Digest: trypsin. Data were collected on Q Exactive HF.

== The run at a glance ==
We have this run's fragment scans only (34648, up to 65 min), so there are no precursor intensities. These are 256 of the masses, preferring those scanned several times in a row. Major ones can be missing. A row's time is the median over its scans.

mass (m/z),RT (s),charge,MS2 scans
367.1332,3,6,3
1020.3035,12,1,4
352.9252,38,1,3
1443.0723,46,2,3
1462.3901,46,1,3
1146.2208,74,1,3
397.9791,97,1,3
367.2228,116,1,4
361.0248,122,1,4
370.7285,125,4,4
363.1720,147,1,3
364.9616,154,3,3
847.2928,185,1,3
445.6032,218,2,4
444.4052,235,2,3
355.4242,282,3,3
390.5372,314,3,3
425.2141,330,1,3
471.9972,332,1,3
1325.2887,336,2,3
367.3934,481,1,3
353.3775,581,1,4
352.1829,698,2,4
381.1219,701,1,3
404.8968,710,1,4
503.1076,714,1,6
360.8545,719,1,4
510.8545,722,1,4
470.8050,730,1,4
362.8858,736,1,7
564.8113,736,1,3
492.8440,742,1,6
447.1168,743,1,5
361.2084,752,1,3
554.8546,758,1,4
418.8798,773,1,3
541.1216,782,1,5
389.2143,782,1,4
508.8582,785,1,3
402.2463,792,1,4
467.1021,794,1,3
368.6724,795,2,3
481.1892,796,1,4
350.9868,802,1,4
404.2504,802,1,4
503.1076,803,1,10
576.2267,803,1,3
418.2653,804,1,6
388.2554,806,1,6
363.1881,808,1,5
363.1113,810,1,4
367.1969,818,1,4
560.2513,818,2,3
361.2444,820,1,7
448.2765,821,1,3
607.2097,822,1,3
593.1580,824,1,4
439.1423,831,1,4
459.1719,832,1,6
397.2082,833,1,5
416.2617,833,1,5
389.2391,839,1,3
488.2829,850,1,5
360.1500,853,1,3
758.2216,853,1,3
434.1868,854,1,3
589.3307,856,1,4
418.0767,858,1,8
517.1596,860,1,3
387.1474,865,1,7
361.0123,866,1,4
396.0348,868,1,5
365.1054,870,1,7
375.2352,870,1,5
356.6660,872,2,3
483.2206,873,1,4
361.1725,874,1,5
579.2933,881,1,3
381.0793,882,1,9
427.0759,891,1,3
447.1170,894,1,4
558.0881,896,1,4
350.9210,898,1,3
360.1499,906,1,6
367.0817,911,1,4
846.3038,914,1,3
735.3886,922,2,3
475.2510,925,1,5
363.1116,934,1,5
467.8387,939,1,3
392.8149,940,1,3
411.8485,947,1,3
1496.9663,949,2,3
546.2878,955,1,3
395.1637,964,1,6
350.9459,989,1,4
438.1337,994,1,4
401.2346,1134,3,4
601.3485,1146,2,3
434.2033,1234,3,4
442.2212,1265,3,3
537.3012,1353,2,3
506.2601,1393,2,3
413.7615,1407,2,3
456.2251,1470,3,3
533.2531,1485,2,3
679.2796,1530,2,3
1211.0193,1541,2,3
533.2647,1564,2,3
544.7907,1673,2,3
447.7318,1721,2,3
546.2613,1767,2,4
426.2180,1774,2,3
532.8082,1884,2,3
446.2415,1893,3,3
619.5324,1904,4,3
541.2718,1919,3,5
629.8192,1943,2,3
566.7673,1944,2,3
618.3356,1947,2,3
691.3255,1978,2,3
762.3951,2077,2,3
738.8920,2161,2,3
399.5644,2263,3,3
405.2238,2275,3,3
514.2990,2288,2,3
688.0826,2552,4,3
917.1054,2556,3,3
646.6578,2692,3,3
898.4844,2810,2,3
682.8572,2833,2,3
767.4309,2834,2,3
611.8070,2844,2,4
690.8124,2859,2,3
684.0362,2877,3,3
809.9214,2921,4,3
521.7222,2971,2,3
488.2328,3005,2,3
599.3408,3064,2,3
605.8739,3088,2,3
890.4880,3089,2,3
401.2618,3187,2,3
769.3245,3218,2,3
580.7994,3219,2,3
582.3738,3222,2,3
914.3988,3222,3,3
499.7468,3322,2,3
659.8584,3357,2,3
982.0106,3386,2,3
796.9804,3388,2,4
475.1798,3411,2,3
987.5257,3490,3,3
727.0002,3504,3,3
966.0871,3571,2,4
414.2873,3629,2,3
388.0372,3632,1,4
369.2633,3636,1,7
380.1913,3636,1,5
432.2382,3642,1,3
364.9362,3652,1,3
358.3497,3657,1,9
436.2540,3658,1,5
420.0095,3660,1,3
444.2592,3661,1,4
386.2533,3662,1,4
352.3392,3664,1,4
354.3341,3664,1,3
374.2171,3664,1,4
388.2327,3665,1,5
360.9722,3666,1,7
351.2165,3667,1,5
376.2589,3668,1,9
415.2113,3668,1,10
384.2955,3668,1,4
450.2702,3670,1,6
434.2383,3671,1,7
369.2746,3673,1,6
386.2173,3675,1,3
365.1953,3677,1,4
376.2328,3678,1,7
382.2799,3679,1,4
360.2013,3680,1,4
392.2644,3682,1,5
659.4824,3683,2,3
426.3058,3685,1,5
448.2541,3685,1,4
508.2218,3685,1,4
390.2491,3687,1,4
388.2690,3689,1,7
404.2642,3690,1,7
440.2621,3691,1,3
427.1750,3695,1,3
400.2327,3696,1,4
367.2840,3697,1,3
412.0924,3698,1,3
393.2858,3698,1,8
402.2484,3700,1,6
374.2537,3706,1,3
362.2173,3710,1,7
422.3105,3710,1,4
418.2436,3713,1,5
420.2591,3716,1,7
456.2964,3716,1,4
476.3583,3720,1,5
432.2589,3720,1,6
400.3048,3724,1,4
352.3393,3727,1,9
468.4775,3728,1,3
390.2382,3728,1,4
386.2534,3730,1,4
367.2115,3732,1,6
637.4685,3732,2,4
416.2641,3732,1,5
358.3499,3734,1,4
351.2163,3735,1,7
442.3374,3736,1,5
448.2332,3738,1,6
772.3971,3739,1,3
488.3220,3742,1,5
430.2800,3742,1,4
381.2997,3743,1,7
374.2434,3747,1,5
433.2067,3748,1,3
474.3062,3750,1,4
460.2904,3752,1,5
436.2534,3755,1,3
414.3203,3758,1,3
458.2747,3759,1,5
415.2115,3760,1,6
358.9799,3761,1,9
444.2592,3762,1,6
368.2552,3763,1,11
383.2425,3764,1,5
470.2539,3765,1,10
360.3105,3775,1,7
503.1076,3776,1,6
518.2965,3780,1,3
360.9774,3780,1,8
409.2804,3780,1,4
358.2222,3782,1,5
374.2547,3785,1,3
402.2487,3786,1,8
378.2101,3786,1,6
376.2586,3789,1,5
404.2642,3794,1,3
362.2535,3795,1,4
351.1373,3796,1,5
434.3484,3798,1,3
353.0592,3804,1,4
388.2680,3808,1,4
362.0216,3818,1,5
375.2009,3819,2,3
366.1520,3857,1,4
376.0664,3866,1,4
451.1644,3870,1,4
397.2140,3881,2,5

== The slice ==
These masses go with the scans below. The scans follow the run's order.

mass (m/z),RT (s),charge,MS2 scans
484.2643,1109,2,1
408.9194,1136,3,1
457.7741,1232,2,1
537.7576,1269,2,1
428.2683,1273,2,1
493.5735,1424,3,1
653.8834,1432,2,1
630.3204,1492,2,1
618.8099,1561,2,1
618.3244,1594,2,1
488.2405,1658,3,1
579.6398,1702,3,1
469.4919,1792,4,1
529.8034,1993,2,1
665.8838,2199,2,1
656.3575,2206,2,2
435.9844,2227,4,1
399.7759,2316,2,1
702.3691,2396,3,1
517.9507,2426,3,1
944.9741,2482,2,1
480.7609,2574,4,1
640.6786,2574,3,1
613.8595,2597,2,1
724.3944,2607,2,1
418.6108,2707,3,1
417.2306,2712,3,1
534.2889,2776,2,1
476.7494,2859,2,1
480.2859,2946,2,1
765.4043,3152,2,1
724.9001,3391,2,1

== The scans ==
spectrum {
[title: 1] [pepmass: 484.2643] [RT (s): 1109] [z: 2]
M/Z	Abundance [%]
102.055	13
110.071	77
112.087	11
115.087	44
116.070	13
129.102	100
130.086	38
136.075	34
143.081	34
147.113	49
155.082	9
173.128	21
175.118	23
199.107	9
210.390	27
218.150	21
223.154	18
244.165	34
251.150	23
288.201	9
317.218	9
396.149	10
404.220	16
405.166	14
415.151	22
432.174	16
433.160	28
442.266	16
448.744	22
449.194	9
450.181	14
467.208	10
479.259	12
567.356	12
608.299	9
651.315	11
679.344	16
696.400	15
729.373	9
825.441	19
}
Matched peaks: 129.102 [y1-H2O]; 110.071 [imm(H)]; 147.113 [y1]; 115.087 [a2]; 130.086 [y1-NH3]; 143.081 [b2]; 251.150 [internal HL]; 448.744 [y8^2]; 218.150 [y2]; 825.441 [y7]; 223.154 [internal HL-CO]; 404.220 [y7-H2O^2]; 696.400 [y6]; 102.055 [imm(E)]; 567.356 [y5]; 479.259 [internal EHLV]; 651.315 [b6]; 396.149 [internal EEH]; 317.218 [y3]
Leading candidate: AAEEHLVAK
Confidence: 0.99

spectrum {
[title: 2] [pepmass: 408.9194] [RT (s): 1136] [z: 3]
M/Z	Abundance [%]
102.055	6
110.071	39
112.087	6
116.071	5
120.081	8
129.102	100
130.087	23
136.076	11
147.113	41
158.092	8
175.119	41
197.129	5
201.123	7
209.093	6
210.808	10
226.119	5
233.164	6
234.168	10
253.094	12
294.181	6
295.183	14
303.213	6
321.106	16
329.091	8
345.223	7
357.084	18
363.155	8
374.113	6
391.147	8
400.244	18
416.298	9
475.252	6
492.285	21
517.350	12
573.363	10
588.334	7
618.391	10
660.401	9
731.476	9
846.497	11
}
Matched peaks: 175.119 [y1]; 110.071 [imm(H)]; 492.285 [y8^2]; 517.350 [y4]; 846.497 [y7]; 618.391 [y5]; 416.298 [y3]; 731.476 [y6]; 158.092 [y1-NH3]; 303.213 [y2]; 112.087 [imm(R-NH3)]
Leading candidate: LKHDITTLKR
Confidence: 0.99

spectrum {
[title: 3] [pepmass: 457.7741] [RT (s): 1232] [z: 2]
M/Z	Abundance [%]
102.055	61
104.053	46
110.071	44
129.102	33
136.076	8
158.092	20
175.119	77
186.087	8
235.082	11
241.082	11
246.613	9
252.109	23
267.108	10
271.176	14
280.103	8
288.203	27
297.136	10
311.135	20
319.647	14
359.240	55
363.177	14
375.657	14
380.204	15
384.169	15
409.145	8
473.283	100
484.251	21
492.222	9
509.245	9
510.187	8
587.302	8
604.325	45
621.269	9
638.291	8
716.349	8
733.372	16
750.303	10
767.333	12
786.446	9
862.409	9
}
Matched peaks: 473.283 [y4]; 175.119 [y1]; 102.055 [imm(E)]; 359.240 [y3]; 288.203 [y2]; 158.092 [y1-NH3]; 271.176 [y2-NH3]; 786.446 [y7]
Leading candidate: KELANAIR
Confidence: 0.99

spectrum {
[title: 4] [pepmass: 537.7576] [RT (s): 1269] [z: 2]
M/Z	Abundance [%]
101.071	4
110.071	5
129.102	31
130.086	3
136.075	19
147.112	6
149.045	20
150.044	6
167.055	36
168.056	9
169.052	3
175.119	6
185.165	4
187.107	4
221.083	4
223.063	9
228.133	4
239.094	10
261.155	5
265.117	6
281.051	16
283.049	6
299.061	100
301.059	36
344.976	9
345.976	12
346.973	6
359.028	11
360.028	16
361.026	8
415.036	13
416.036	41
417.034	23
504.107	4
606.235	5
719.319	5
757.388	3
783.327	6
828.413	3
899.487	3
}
Matched peaks: 129.102 [y1-H2O]; 147.112 [y1]; 261.155 [y2]; 606.235 [y5]; 719.319 [y6]; 101.071 [imm(Q)]; 228.133 [b2]; 130.086 [y1-NH3]
Leading candidate: INQLN[Deamidated]DDNK
Confidence: 0.80

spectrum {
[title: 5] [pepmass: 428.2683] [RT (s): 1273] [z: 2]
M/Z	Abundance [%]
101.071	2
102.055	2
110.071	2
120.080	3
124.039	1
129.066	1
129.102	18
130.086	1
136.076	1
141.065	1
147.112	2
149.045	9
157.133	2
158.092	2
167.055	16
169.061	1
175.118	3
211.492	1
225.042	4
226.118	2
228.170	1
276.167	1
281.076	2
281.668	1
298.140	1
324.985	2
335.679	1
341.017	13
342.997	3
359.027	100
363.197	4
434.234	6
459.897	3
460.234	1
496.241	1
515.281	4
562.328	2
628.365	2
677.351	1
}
Matched peaks: 129.102 [y1-H2O]; 515.281 [y5]; 628.365 [y6]; 102.055 [imm(E)]; 147.112 [y1]; 228.170 [b2]; 130.086 [y1-NH3]
Leading candidate: VKIPAEAK
Confidence: 0.90

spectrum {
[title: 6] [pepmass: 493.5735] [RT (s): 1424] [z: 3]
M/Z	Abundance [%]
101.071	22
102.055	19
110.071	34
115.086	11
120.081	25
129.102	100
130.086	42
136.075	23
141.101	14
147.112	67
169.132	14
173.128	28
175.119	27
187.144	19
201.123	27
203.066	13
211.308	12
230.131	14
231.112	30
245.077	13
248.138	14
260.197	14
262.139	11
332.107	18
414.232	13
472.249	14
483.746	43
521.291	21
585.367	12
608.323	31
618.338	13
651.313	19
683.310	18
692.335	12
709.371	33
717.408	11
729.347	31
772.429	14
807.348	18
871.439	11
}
Matched peaks: 129.102 [y1-H2O]; 147.112 [y1]; 130.086 [y1-NH3]; 173.128 [a2]; 201.123 [b2]; 102.055 [imm(E)]; 651.313 [y12-CH4SO^2]; 332.107 [internal SDE]; 683.310 [y12^2]; 807.348 [y7]; 692.335 [y6]; 262.139 [y2]
Leading candidate: LSDEVKDSPM[Oxidation]VDK
Confidence: 0.85
Other possibilities: LSDEVKDSP[Oxidation]MVDK (0.15)

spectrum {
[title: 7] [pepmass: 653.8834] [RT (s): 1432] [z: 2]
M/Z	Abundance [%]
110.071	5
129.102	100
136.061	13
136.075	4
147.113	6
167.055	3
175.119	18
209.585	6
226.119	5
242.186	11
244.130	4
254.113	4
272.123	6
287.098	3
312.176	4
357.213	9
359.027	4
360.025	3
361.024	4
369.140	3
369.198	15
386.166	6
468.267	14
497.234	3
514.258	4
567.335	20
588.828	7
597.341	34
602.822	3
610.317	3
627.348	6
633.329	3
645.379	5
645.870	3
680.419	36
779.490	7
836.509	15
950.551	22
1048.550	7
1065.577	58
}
Matched peaks: 1065.577 [y10]; 680.419 [y6]; 597.341 [y11^2]; 950.551 [y9]; 567.335 [y5]; 175.119 [y1]; 836.509 [y8]; 369.198 [y3]; 468.267 [y4]; 242.186 [b2]; 357.213 [b3]; 1048.550 [y10-NH3]; 588.828 [y11-NH3^2]; 779.490 [y7]; 386.166 [internal DNGV]; 627.348 [b6]; 110.071 [imm(H)]; 244.130 [internal KD]; 312.176 [y2]; 610.317 [b6-NH3]; 287.098 [internal DNG]
Leading candidate: IKDNGVIVVGHR
Confidence: 0.99

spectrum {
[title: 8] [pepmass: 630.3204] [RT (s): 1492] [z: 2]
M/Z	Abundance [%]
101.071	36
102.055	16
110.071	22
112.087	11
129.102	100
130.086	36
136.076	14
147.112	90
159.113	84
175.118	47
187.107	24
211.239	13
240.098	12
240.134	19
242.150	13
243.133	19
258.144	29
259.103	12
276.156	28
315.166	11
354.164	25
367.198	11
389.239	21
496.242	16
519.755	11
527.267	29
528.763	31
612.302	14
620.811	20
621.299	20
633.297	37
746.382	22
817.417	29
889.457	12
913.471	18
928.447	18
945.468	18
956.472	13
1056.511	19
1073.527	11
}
Matched peaks: 129.102 [y1-H2O]; 147.112 [y1]; 159.113 [a2]; 633.297 [y5]; 130.086 [y1-NH3]; 101.071 [imm(Q)]; 528.763 [y9-NH3^2]; 817.417 [y7]; 187.107 [b2]; 110.071 [imm(H)]; 746.382 [y6]; 1056.511 [y9-NH3]; 928.447 [y8-NH3]; 945.468 [y8]; 496.242 [y4]; 102.055 [imm(E)]; 136.076 [imm(Y)]; 367.198 [y3]; 1073.527 [y9]; 315.166 [b3]
Leading candidate: SVQQAIHEGYK
Confidence: 0.99

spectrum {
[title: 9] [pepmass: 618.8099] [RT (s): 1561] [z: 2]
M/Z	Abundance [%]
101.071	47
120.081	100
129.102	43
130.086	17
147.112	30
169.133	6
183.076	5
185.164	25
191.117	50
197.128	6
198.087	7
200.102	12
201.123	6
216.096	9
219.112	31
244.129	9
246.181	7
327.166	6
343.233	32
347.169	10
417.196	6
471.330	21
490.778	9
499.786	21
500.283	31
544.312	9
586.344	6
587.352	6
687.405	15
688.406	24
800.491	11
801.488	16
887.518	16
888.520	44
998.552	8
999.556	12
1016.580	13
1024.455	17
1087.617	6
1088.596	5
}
Matched peaks: 120.081 [imm(F)]; 129.102 [y1-H2O]; 147.112 [y1]; 185.164 [a2]; 1024.455 [y9]; 130.086 [y1-NH3]
Leading candidate: IVGDDEADFKK
Confidence: 0.60

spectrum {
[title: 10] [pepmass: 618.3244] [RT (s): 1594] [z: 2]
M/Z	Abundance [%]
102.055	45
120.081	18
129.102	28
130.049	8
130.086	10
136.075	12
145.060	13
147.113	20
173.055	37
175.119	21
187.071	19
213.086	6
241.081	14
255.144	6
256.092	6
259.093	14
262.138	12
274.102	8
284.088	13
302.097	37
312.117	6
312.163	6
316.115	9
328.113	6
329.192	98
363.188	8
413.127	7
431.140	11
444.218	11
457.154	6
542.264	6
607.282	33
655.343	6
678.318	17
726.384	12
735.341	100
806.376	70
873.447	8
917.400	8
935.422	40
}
Matched peaks: 806.376 [y7-NH3]; 102.055 [imm(E)]; 129.102 [y1-H2O]; 147.113 [y1]; 120.081 [imm(F)]; 726.384 [b6]; 262.138 [y2]; 130.086 [y1-NH3]; 363.188 [y3]; 873.447 [b7]; 542.264 [b4]; 655.343 [b5]
Leading candidate: RQQEIAFTDK
Confidence: 0.90
Apparently also in the isolation window: DGEEAGAYDGPR (2+), giving 173.055 [b2]; 175.119 [y1]; 302.097 [b3]; 329.192 [y3]; 431.140 [b4]; 444.218 [y4]; 607.282 [y5]; 678.318 [y6]; 735.341 [y7]

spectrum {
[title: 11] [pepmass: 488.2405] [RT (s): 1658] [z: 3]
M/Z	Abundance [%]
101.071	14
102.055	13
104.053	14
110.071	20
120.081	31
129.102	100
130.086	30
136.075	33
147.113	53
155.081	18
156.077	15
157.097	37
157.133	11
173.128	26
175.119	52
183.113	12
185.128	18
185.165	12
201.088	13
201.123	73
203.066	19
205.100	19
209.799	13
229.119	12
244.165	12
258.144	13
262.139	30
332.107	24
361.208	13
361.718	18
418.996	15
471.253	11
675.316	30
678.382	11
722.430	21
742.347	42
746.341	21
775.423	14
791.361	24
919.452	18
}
Compared with scan 6, this peptide measures about 16.00 Da lighter. Recurring here: scan 6's b2, y1 and y2. Shifted by that mass, divided by the ion's charge: that scan's y7 to 791.361, y12^2 to 675.316.
Matched peaks: 129.102 [y1-H2O]; 201.123 [b2]; 147.113 [y1]; 130.086 [y1-NH3]; 262.139 [y2]; 675.316 [y12^2]; 173.128 [a2]; 332.107 [internal SDE]; 791.361 [y7]; 919.452 [y8]; 104.053 [imm(M)]; 102.055 [imm(E)]; 361.208 [y3]; 183.113 [b2-H2O]
Leading candidate: LSDEVKDSPMVDK
Confidence: 0.99

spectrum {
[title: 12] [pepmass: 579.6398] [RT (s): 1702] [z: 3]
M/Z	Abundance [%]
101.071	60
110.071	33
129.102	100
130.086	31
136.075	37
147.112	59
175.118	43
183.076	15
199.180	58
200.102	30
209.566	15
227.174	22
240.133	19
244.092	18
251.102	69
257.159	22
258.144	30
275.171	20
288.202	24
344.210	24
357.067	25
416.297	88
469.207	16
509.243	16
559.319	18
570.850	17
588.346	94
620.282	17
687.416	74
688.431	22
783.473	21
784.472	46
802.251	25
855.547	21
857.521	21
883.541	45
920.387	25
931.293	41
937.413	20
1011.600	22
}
Matched peaks: 129.102 [y1-H2O]; 588.346 [y5]; 416.297 [y3]; 687.416 [y6]; 101.071 [a1]; 147.112 [y1]; 110.071 [imm(H)]; 130.086 [y1-NH3]; 920.387 [b9-NH3]; 344.210 [y6^2]; 857.521 [y8]; 783.473 [y7-NH3]; 937.413 [b9]; 244.092 [internal QD]; 620.282 [b6-NH3]; 469.207 [b9^2]; 509.243 [b5]
Leading candidate: QGHSVQQDGLVGN[Deamidated]LRK
Confidence: 0.90

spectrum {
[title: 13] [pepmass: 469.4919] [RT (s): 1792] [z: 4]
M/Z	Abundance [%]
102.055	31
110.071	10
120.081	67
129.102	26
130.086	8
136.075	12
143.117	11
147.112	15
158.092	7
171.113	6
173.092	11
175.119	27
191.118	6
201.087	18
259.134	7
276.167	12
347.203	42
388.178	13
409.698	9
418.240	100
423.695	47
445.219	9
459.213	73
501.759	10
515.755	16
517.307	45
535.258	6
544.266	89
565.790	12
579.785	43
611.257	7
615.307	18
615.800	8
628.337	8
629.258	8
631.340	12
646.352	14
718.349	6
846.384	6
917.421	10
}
Matched peaks: 418.240 [y4]; 544.266 [b12^2]; 459.213 [b10^2]; 423.695 [b9^2]; 517.307 [y5]; 579.785 [b13^2]; 347.203 [y3]; 102.055 [imm(E)]; 175.119 [y1]; 201.087 [internal AE]; 615.307 [b14^2]; 515.755 [b11^2]; 646.352 [y6]; 388.178 [b8^2]; 276.167 [y2]; 143.117 [internal LG-CO]; 173.092 [internal AT]; 110.071 [imm(H)]; 917.421 [b10]; 628.337 [y6-H2O]; 158.092 [y1-NH3]; 846.384 [b9]; 535.258 [b12-H2O^2]; 171.113 [internal LG]
Leading candidate: AGTHDVHGAALGAAEVAATR
Confidence: 0.99

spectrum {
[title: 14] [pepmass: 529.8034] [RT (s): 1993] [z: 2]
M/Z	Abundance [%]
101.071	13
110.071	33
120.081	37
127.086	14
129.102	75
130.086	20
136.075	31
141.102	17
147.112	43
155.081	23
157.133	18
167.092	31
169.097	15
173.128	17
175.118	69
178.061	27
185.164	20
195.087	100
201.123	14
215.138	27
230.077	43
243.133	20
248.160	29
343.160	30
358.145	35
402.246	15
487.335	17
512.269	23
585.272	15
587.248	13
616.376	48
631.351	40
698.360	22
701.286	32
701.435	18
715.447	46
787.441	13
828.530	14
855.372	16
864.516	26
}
Matched peaks: 195.087 [b2]; 129.102 [y1-H2O]; 147.112 [y1]; 110.071 [imm(H)]; 167.092 [a2]; 136.075 [imm(Y)]; 248.160 [y2]; 864.516 [y8]; 698.360 [b7]; 130.086 [y1-NH3]; 585.272 [b6]
Leading candidate: GHYGVALLTK
Confidence: 0.99

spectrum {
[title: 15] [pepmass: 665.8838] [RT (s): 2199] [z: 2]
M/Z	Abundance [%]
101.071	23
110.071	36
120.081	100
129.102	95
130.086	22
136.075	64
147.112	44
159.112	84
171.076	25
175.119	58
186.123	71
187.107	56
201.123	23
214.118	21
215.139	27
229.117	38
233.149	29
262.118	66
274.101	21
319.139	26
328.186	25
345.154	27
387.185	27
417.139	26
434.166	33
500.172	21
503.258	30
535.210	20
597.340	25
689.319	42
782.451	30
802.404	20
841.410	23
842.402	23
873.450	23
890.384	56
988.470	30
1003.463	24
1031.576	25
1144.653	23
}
Matched peaks: 129.102 [y1-H2O]; 159.112 [a2]; 187.107 [b2]; 147.112 [y1]; 1031.576 [y9]; 1144.653 [y10]; 101.071 [imm(Q)]; 130.086 [y1-NH3]
Leading candidate: SVLDSQLAEIKK
Confidence: 0.90

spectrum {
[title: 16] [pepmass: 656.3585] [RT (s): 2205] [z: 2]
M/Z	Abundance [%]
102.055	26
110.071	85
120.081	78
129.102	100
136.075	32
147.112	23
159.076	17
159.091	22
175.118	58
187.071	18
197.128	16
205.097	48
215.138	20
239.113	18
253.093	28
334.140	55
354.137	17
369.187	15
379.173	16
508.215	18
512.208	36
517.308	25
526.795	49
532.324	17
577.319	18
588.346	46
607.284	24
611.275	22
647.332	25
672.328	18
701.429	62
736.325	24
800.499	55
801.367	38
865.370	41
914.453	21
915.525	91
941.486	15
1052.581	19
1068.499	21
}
Matched peaks: 915.525 [y9]; 110.071 [imm(H)]; 701.429 [y7]; 175.118 [y1]; 800.499 [y8]; 526.795 [y10^2]; 588.346 [y6]; 512.208 [b5]; 253.093 [internal HD]; 517.308 [y5]; 611.275 [b6]; 215.138 [internal LT]; 1052.581 [y10]; 239.113 [internal TH]; 577.319 [y11^2]; 159.076 [b2]; 379.173 [b4-H2O]; 197.128 [internal LT-H2O]
Leading candidate: SATHDVLAGLTAR
Confidence: 0.90

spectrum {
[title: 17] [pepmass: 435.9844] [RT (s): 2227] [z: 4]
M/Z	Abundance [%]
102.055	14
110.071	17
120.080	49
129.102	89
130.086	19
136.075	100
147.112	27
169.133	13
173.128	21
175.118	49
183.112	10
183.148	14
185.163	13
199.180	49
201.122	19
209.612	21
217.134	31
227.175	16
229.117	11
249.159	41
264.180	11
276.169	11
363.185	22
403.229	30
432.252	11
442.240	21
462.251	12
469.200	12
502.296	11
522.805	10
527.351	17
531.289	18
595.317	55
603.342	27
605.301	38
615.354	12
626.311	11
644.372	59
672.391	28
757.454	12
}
Matched peaks: 129.102 [y1-H2O]; 120.080 [imm(F)]; 672.391 [y6]; 147.112 [y1]; 363.185 [y3]; 130.086 [y1-NH3]; 110.071 [imm(H)]; 102.055 [imm(E)]; 462.251 [y4]; 469.200 [b4]; 522.805 [y9^2]
Leading candidate: TTHELDPFKPIVTDK
Confidence: 0.90

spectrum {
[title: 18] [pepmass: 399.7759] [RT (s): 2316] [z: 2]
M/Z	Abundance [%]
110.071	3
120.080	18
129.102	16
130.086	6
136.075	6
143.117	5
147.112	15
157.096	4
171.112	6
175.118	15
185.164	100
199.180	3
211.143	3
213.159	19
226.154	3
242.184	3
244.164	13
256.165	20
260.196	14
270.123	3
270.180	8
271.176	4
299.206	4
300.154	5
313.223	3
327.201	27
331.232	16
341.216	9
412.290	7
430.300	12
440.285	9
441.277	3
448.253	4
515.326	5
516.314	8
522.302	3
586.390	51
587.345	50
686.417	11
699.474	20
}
Matched peaks: 185.164 [a2]; 586.390 [y6]; 327.201 [internal GVVA]; 256.165 [internal GVV]; 699.474 [y7]; 213.159 [b2]; 331.232 [y3]; 129.102 [y1-H2O]; 147.112 [y1]; 260.196 [y2]; 430.300 [y4]; 270.180 [b3]; 412.290 [y4-H2O]; 171.112 [internal LG]; 130.086 [y1-NH3]; 143.117 [internal LG-CO]; 157.096 [internal GV]; 313.223 [y3-H2O]; 242.184 [a3]
Leading candidate: VLGVVALK
Confidence: 0.99

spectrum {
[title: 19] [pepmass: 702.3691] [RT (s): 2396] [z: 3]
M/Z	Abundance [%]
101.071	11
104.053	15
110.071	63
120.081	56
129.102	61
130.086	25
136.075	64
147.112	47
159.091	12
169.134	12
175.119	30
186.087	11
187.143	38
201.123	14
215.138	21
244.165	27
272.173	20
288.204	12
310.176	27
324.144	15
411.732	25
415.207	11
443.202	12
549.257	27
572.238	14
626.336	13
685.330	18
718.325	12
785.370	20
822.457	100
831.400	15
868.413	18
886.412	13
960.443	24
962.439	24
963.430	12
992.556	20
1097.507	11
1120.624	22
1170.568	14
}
Matched peaks: 822.457 [y7]; 136.075 [imm(Y)]; 110.071 [imm(H)]; 175.119 [y1]; 411.732 [y7^2]; 1120.624 [y11]; 785.370 [b6]; 992.556 [y9]; 868.413 [b7-H2O]; 324.144 [b2]; 1170.568 [b11]; 201.123 [internal TV]; 886.412 [b7]; 626.336 [y5]; 159.091 [imm(W)]; 186.087 [internal NA]
Leading candidate: HWLYNATVGAGLPVNHTVR
Confidence: 0.90
Apparently also in the isolation window: ASFHELYNMYK (2+), giving 147.112 [y1]; 310.176 [y2]; 443.202 [b4]; 685.330 [b6]; 718.325 [y5]; 831.400 [y6]; 960.443 [y7]; 962.439 [b8]; 1097.507 [y8]

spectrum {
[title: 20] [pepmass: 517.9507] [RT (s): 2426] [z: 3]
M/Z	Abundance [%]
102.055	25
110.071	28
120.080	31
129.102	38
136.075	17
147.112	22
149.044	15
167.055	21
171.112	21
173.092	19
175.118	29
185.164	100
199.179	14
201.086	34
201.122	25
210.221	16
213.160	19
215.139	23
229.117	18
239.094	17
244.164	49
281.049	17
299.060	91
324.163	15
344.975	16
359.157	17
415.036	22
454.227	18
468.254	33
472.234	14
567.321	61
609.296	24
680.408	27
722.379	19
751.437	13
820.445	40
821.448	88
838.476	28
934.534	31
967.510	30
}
Matched peaks: 821.448 [y8-NH3]; 567.321 [y5]; 244.164 [y2]; 129.102 [y1-H2O]; 468.254 [y4]; 967.510 [y9]; 110.071 [imm(H)]; 838.476 [y8]; 680.408 [y6]; 102.055 [imm(E)]; 147.112 [y1]; 171.112 [b2]; 454.227 [b5-H2O]; 359.157 [internal GTAE]; 324.163 [internal VSH]; 472.234 [b5]; 751.437 [y7]
Leading candidate: LGTAEIESALVSHPK
Confidence: 0.99

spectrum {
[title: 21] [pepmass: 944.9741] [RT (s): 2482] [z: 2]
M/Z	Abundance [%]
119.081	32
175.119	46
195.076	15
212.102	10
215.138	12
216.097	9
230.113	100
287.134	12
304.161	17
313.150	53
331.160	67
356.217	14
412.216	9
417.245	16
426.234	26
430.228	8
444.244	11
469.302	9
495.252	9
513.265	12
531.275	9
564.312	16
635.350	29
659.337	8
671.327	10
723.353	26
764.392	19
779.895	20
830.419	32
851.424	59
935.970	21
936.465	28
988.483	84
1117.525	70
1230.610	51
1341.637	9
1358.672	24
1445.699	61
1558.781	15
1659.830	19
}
Matched peaks: 230.113 [b2]; 988.483 [y8]; 1117.525 [y9]; 331.160 [b3]; 1445.699 [y12]; 851.424 [y7]; 313.150 [b3-H2O]; 1230.610 [y10]; 175.119 [y1]; 830.419 [y14^2]; 635.350 [y5]; 936.465 [prec-NH3^2]; 723.353 [y12^2]; 426.234 [b4-H2O]; 1358.672 [y11]; 935.970 [prec-H2O^2]; 779.895 [y13^2]; 1659.830 [y14]; 764.392 [y6]; 304.161 [y2]; 417.245 [y3]; 564.312 [y4]; 1558.781 [y13]; 513.265 [b5-H2O]; 287.134 [y2-NH3]; 215.138 [internal TL]; 444.244 [b4]; 212.102 [b2-H2O]; 671.327 [y11-NH3^2]; 531.275 [b5]; 216.097 [internal SQ]; 1341.637 [y11-NH3]; 659.337 [b6]; 430.228 [internal QTLS]
Leading candidate: TQTLSQLEHSEAFIER
Confidence: 0.99

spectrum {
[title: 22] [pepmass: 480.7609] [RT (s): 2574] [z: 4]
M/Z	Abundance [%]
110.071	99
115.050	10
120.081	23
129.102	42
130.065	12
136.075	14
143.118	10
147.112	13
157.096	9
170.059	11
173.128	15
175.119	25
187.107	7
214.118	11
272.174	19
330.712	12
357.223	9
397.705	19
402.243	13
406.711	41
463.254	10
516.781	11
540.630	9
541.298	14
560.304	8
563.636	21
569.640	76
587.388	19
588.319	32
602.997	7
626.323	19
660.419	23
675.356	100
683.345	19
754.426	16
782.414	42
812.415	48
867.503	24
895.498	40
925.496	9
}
Matched peaks: 675.356 [y5]; 110.071 [imm(H)]; 569.640 [y15^3]; 812.415 [y6]; 129.102 [internal GV-CO]; 406.711 [y6^2]; 588.319 [y4]; 175.119 [y1]; 397.705 [y6-H2O^2]; 541.298 [y9^2]; 402.243 [y3]; 214.118 [b3]; 115.050 [b2]; 463.254 [y7^2]; 157.096 [internal GV]; 357.223 [internal SLR]; 540.630 [y14^3]; 925.496 [y7]; 187.107 [internal VS]
Leading candidate: GGVSLRPGDGVIHSWLNR
Confidence: 0.99

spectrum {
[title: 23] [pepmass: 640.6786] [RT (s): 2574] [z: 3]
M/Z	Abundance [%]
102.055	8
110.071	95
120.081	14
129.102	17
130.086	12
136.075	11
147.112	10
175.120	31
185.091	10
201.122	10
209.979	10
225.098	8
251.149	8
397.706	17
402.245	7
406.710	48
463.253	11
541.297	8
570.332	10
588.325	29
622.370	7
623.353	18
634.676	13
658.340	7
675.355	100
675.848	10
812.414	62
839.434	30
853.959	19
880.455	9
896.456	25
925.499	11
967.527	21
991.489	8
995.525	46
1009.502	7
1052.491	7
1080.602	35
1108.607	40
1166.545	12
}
The same neutral mass as scan 22, at another charge and at about the same time. Shared peaks include scan 22's y3, y4, y5, y6, y6^2, y7, y7^2 and y9^2.
Matched peaks: 675.355 [y5]; 110.071 [imm(H)]; 812.414 [y6]; 406.710 [y6^2]; 995.525 [b11]; 1108.607 [b12]; 175.120 [y1]; 839.434 [b9]; 588.325 [y4]; 896.456 [b10]; 967.527 [a11]; 853.959 [y15^2]; 397.706 [y6-H2O^2]; 634.676 [prec-H2O^3]; 925.499 [y7]; 463.253 [y7^2]; 675.848 [y12^2]; 201.122 [internal SL]; 570.332 [b6]; 225.098 [internal HS]; 541.297 [y9^2]; 251.149 [internal IH]; 402.245 [y3]
Leading candidate: GGVSLRPGDGVIHSWLNR
Confidence: 0.99

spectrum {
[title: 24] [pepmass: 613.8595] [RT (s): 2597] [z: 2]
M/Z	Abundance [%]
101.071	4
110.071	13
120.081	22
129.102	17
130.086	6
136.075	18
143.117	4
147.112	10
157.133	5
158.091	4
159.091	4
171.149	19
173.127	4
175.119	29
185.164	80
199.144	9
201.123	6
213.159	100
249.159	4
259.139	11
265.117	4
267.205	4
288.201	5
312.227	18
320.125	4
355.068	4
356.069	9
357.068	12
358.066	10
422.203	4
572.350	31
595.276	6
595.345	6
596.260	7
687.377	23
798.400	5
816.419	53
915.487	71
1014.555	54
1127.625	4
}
Matched peaks: 213.159 [b2]; 185.164 [a2]; 915.487 [y8]; 1014.555 [y9]; 816.419 [y7]; 572.350 [y5]; 175.119 [y1]; 687.377 [y6]; 171.149 [internal VV-CO]; 312.227 [b3]; 199.144 [internal VV]; 288.201 [y2]; 158.091 [y1-NH3]
Leading candidate: VLVVEDNGLLR
Confidence: 0.99

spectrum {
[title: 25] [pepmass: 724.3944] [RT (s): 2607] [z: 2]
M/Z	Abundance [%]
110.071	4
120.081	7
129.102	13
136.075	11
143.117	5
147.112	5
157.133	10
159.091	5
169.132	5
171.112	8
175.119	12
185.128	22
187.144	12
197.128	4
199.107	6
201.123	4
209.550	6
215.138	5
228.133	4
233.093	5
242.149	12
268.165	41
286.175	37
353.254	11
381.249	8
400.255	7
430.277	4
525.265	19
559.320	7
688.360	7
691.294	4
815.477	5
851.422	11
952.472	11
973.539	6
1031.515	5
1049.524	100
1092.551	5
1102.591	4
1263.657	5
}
Matched peaks: none made
Leading candidate: not identified

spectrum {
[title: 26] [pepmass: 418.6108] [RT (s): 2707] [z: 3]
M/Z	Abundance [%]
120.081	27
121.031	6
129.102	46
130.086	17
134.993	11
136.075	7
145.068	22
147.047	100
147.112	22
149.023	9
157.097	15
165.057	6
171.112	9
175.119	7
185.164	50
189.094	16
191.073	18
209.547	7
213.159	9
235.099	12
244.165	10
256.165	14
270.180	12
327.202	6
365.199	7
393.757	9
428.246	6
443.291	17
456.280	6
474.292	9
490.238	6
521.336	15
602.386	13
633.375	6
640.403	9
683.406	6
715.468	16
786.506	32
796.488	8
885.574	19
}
Relative to scan 18, this peptide measures about 455.27 Da heavier. Recurring here: scan 18's b2, b3 and y1. Shifted by that mass: scan 18's y2 to 715.468 (y6 here), y3 to 786.506 (y7 here), y4 to 885.574 (y8 here).
Matched peaks: 185.164 [a2]; 129.102 [y1-H2O]; 786.506 [y7]; 147.112 [y1]; 885.574 [y8]; 130.086 [y1-NH3]; 443.291 [y8^2]; 715.468 [y6]; 521.336 [y10^2]; 256.165 [internal GVV]; 602.386 [y5]; 270.180 [b3]; 393.757 [y7^2]; 213.159 [b2]; 474.292 [y4]; 456.280 [y4-H2O]; 428.246 [internal ALKD]; 327.202 [internal GVVA]
Leading candidate: VLGVVALKDIVK
Confidence: 0.99

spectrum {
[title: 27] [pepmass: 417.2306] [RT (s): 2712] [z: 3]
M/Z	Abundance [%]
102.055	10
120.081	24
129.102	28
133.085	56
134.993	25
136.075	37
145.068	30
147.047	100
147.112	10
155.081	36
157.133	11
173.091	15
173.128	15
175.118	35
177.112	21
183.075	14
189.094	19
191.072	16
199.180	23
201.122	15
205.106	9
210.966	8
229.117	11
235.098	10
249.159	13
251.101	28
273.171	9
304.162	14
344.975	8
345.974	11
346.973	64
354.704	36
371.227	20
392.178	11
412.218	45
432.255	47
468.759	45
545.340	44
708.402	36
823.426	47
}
Matched peaks: 432.255 [y3]; 823.426 [y6]; 412.218 [y6^2]; 468.759 [y7^2]; 545.340 [y4]; 136.075 [imm(Y)]; 354.704 [y5^2]; 708.402 [y5]; 175.118 [y1]; 371.227 [internal LKE]; 201.122 [internal LD-CO]; 173.091 [a2]; 304.162 [y2]; 183.075 [b2-H2O]; 392.178 [internal LDY]; 229.117 [internal LD]; 102.055 [a1]; 273.171 [y4^2]
Leading candidate: EALLDYLKER
Confidence: 0.99

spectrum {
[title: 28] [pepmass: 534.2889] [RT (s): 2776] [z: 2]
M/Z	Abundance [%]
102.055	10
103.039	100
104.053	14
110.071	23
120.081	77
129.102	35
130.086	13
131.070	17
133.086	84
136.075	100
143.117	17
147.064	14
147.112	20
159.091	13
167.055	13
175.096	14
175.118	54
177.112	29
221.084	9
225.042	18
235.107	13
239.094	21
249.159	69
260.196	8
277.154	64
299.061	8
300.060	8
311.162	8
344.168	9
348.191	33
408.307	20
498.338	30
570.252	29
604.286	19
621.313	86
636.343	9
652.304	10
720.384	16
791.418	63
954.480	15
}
Matched peaks: 136.075 [imm(Y)]; 621.313 [y4]; 249.159 [a2]; 277.154 [b2]; 791.418 [y6]; 175.118 [y1]; 348.191 [b3]; 604.286 [y4-NH3]; 720.384 [y5]; 954.480 [y7]; 159.091 [imm(W)]; 235.107 [internal YA]; 344.168 [y2-NH3]; 311.162 [y4^2]
Leading candidate: LYAVPYWR
Confidence: 0.99

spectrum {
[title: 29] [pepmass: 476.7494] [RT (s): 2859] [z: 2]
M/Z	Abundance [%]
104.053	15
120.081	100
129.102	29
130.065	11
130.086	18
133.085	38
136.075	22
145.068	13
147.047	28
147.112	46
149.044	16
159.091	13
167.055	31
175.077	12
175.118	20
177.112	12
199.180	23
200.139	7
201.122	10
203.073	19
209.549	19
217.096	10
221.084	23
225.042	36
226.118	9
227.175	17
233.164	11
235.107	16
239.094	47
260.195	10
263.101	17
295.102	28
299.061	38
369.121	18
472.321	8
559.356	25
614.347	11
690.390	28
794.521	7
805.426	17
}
Matched peaks: 120.081 [imm(F)]; 690.390 [y6]; 559.356 [y5]; 175.118 [y1]; 805.426 [y7]; 263.101 [b2]; 235.107 [a2]; 104.053 [imm(M)]; 472.321 [y4]
Leading candidate: FDMSLLAR
Confidence: 0.99

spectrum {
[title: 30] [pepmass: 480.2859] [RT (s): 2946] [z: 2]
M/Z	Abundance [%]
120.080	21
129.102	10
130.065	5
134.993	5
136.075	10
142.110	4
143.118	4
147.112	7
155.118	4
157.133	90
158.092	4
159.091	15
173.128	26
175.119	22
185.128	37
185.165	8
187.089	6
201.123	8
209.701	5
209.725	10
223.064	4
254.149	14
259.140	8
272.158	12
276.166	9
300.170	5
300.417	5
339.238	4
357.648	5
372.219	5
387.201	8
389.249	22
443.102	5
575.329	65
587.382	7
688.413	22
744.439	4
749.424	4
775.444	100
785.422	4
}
Matched peaks: 775.444 [y6]; 157.133 [a2]; 575.329 [y4]; 185.128 [b2]; 173.128 [internal LS-CO]; 688.413 [y5]; 175.119 [y1]; 389.249 [y3]; 159.091 [imm(W)]; 254.149 [b3-H2O]; 272.158 [b3]; 276.166 [y2]; 387.201 [internal SLW]; 201.123 [internal LS]; 259.140 [y2-NH3]; 372.219 [y3-NH3]; 300.170 [internal LW]; 158.092 [y1-NH3]
Leading candidate: ALSLWLTR
Confidence: 0.99

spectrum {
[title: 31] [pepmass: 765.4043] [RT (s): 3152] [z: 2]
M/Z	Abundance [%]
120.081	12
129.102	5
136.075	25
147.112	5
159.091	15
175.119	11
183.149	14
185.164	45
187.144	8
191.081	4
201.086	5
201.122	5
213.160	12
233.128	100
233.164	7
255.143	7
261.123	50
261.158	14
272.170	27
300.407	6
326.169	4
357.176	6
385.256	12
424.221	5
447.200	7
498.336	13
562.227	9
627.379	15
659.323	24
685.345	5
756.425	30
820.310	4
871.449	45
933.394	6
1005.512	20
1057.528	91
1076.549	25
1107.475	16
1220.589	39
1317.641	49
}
Matched peaks: 233.128 [internal PY-CO]; 1057.528 [y8]; 261.123 [internal PY]; 1317.641 [y10]; 871.449 [y7]; 185.164 [a2]; 1220.589 [y9]; 756.425 [y6]; 272.170 [y2]; 136.075 [imm(Y)]; 659.323 [y10^2]; 159.091 [imm(W)]; 627.379 [y5]; 498.336 [y4]; 385.256 [y3]; 213.160 [b2]; 175.119 [y1]; 562.227 [internal PYWD]; 255.143 [y2-NH3]; 447.200 [internal PYW]; 820.310 [internal PYWDEE]
Leading candidate: VIPYWDEEILPR
Confidence: 0.99

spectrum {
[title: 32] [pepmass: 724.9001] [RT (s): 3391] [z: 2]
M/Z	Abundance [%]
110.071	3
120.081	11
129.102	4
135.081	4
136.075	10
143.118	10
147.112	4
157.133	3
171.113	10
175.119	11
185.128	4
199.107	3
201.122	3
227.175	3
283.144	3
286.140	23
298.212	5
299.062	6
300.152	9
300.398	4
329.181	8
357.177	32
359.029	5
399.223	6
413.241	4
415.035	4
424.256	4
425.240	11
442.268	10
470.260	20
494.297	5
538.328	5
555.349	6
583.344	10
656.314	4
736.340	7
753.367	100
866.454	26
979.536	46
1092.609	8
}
Matched peaks: 753.367 [y7]; 979.536 [y9]; 357.177 [b4]; 866.454 [y8]; 286.140 [b3]; 470.260 [b5]; 120.081 [imm(F)]; 175.119 [y1]; 171.113 [b2]; 136.075 [imm(Y)]; 143.118 [a2]; 583.344 [b6]; 442.268 [a5]; 1092.609 [y10]; 329.181 [a4]; 736.340 [y7-NH3]; 555.349 [a6]; 298.212 [internal AIL]; 185.128 [internal AI]; 413.241 [internal LDAI]; 656.314 [y6]; 157.133 [internal AI-CO]; 227.175 [internal IL]
Leading candidate: GLDAILIPGGFGYR
Confidence: 0.99

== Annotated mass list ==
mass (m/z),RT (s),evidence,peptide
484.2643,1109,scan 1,AAEEHLVAK
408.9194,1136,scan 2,LKHDITTLKR
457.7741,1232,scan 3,KELANAIR
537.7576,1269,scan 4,INQLN[Deamidated]DDNK (uncertain)
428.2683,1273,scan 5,VKIPAEAK
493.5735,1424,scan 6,LSDEVKDSPM[Oxidation]VDK (site uncertain)
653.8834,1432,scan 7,IKDNGVIVVGHR
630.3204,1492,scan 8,SVQQAIHEGYK
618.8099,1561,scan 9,IVGDDEADFKK (uncertain)
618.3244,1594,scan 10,RQQEIAFTDK
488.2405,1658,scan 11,LSDEVKDSPMVDK
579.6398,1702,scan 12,QGHSVQQDGLVGN[Deamidated]LRK
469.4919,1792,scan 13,AGTHDVHGAALGAAEVAATR
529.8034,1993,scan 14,GHYGVALLTK
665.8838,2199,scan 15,SVLDSQLAEIKK
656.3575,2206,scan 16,SATHDVLAGLTAR
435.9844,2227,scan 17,TTHELDPFKPIVTDK
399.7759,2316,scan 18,VLGVVALK
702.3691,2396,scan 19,HWLYNATVGAGLPVNHTVR
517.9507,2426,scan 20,LGTAEIESALVSHPK
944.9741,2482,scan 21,TQTLSQLEHSEAFIER
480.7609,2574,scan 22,GGVSLRPGDGVIHSWLNR
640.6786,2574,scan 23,GGVSLRPGDGVIHSWLNR
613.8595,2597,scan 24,VLVVEDNGLLR
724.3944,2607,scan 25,unassigned
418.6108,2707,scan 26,VLGVVALKDIVK
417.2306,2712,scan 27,EALLDYLKER
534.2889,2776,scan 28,LYAVPYWR
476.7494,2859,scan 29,FDMSLLAR
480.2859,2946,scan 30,ALSLWLTR
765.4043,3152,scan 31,VIPYWDEEILPR
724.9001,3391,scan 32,GLDAILIPGGFGYR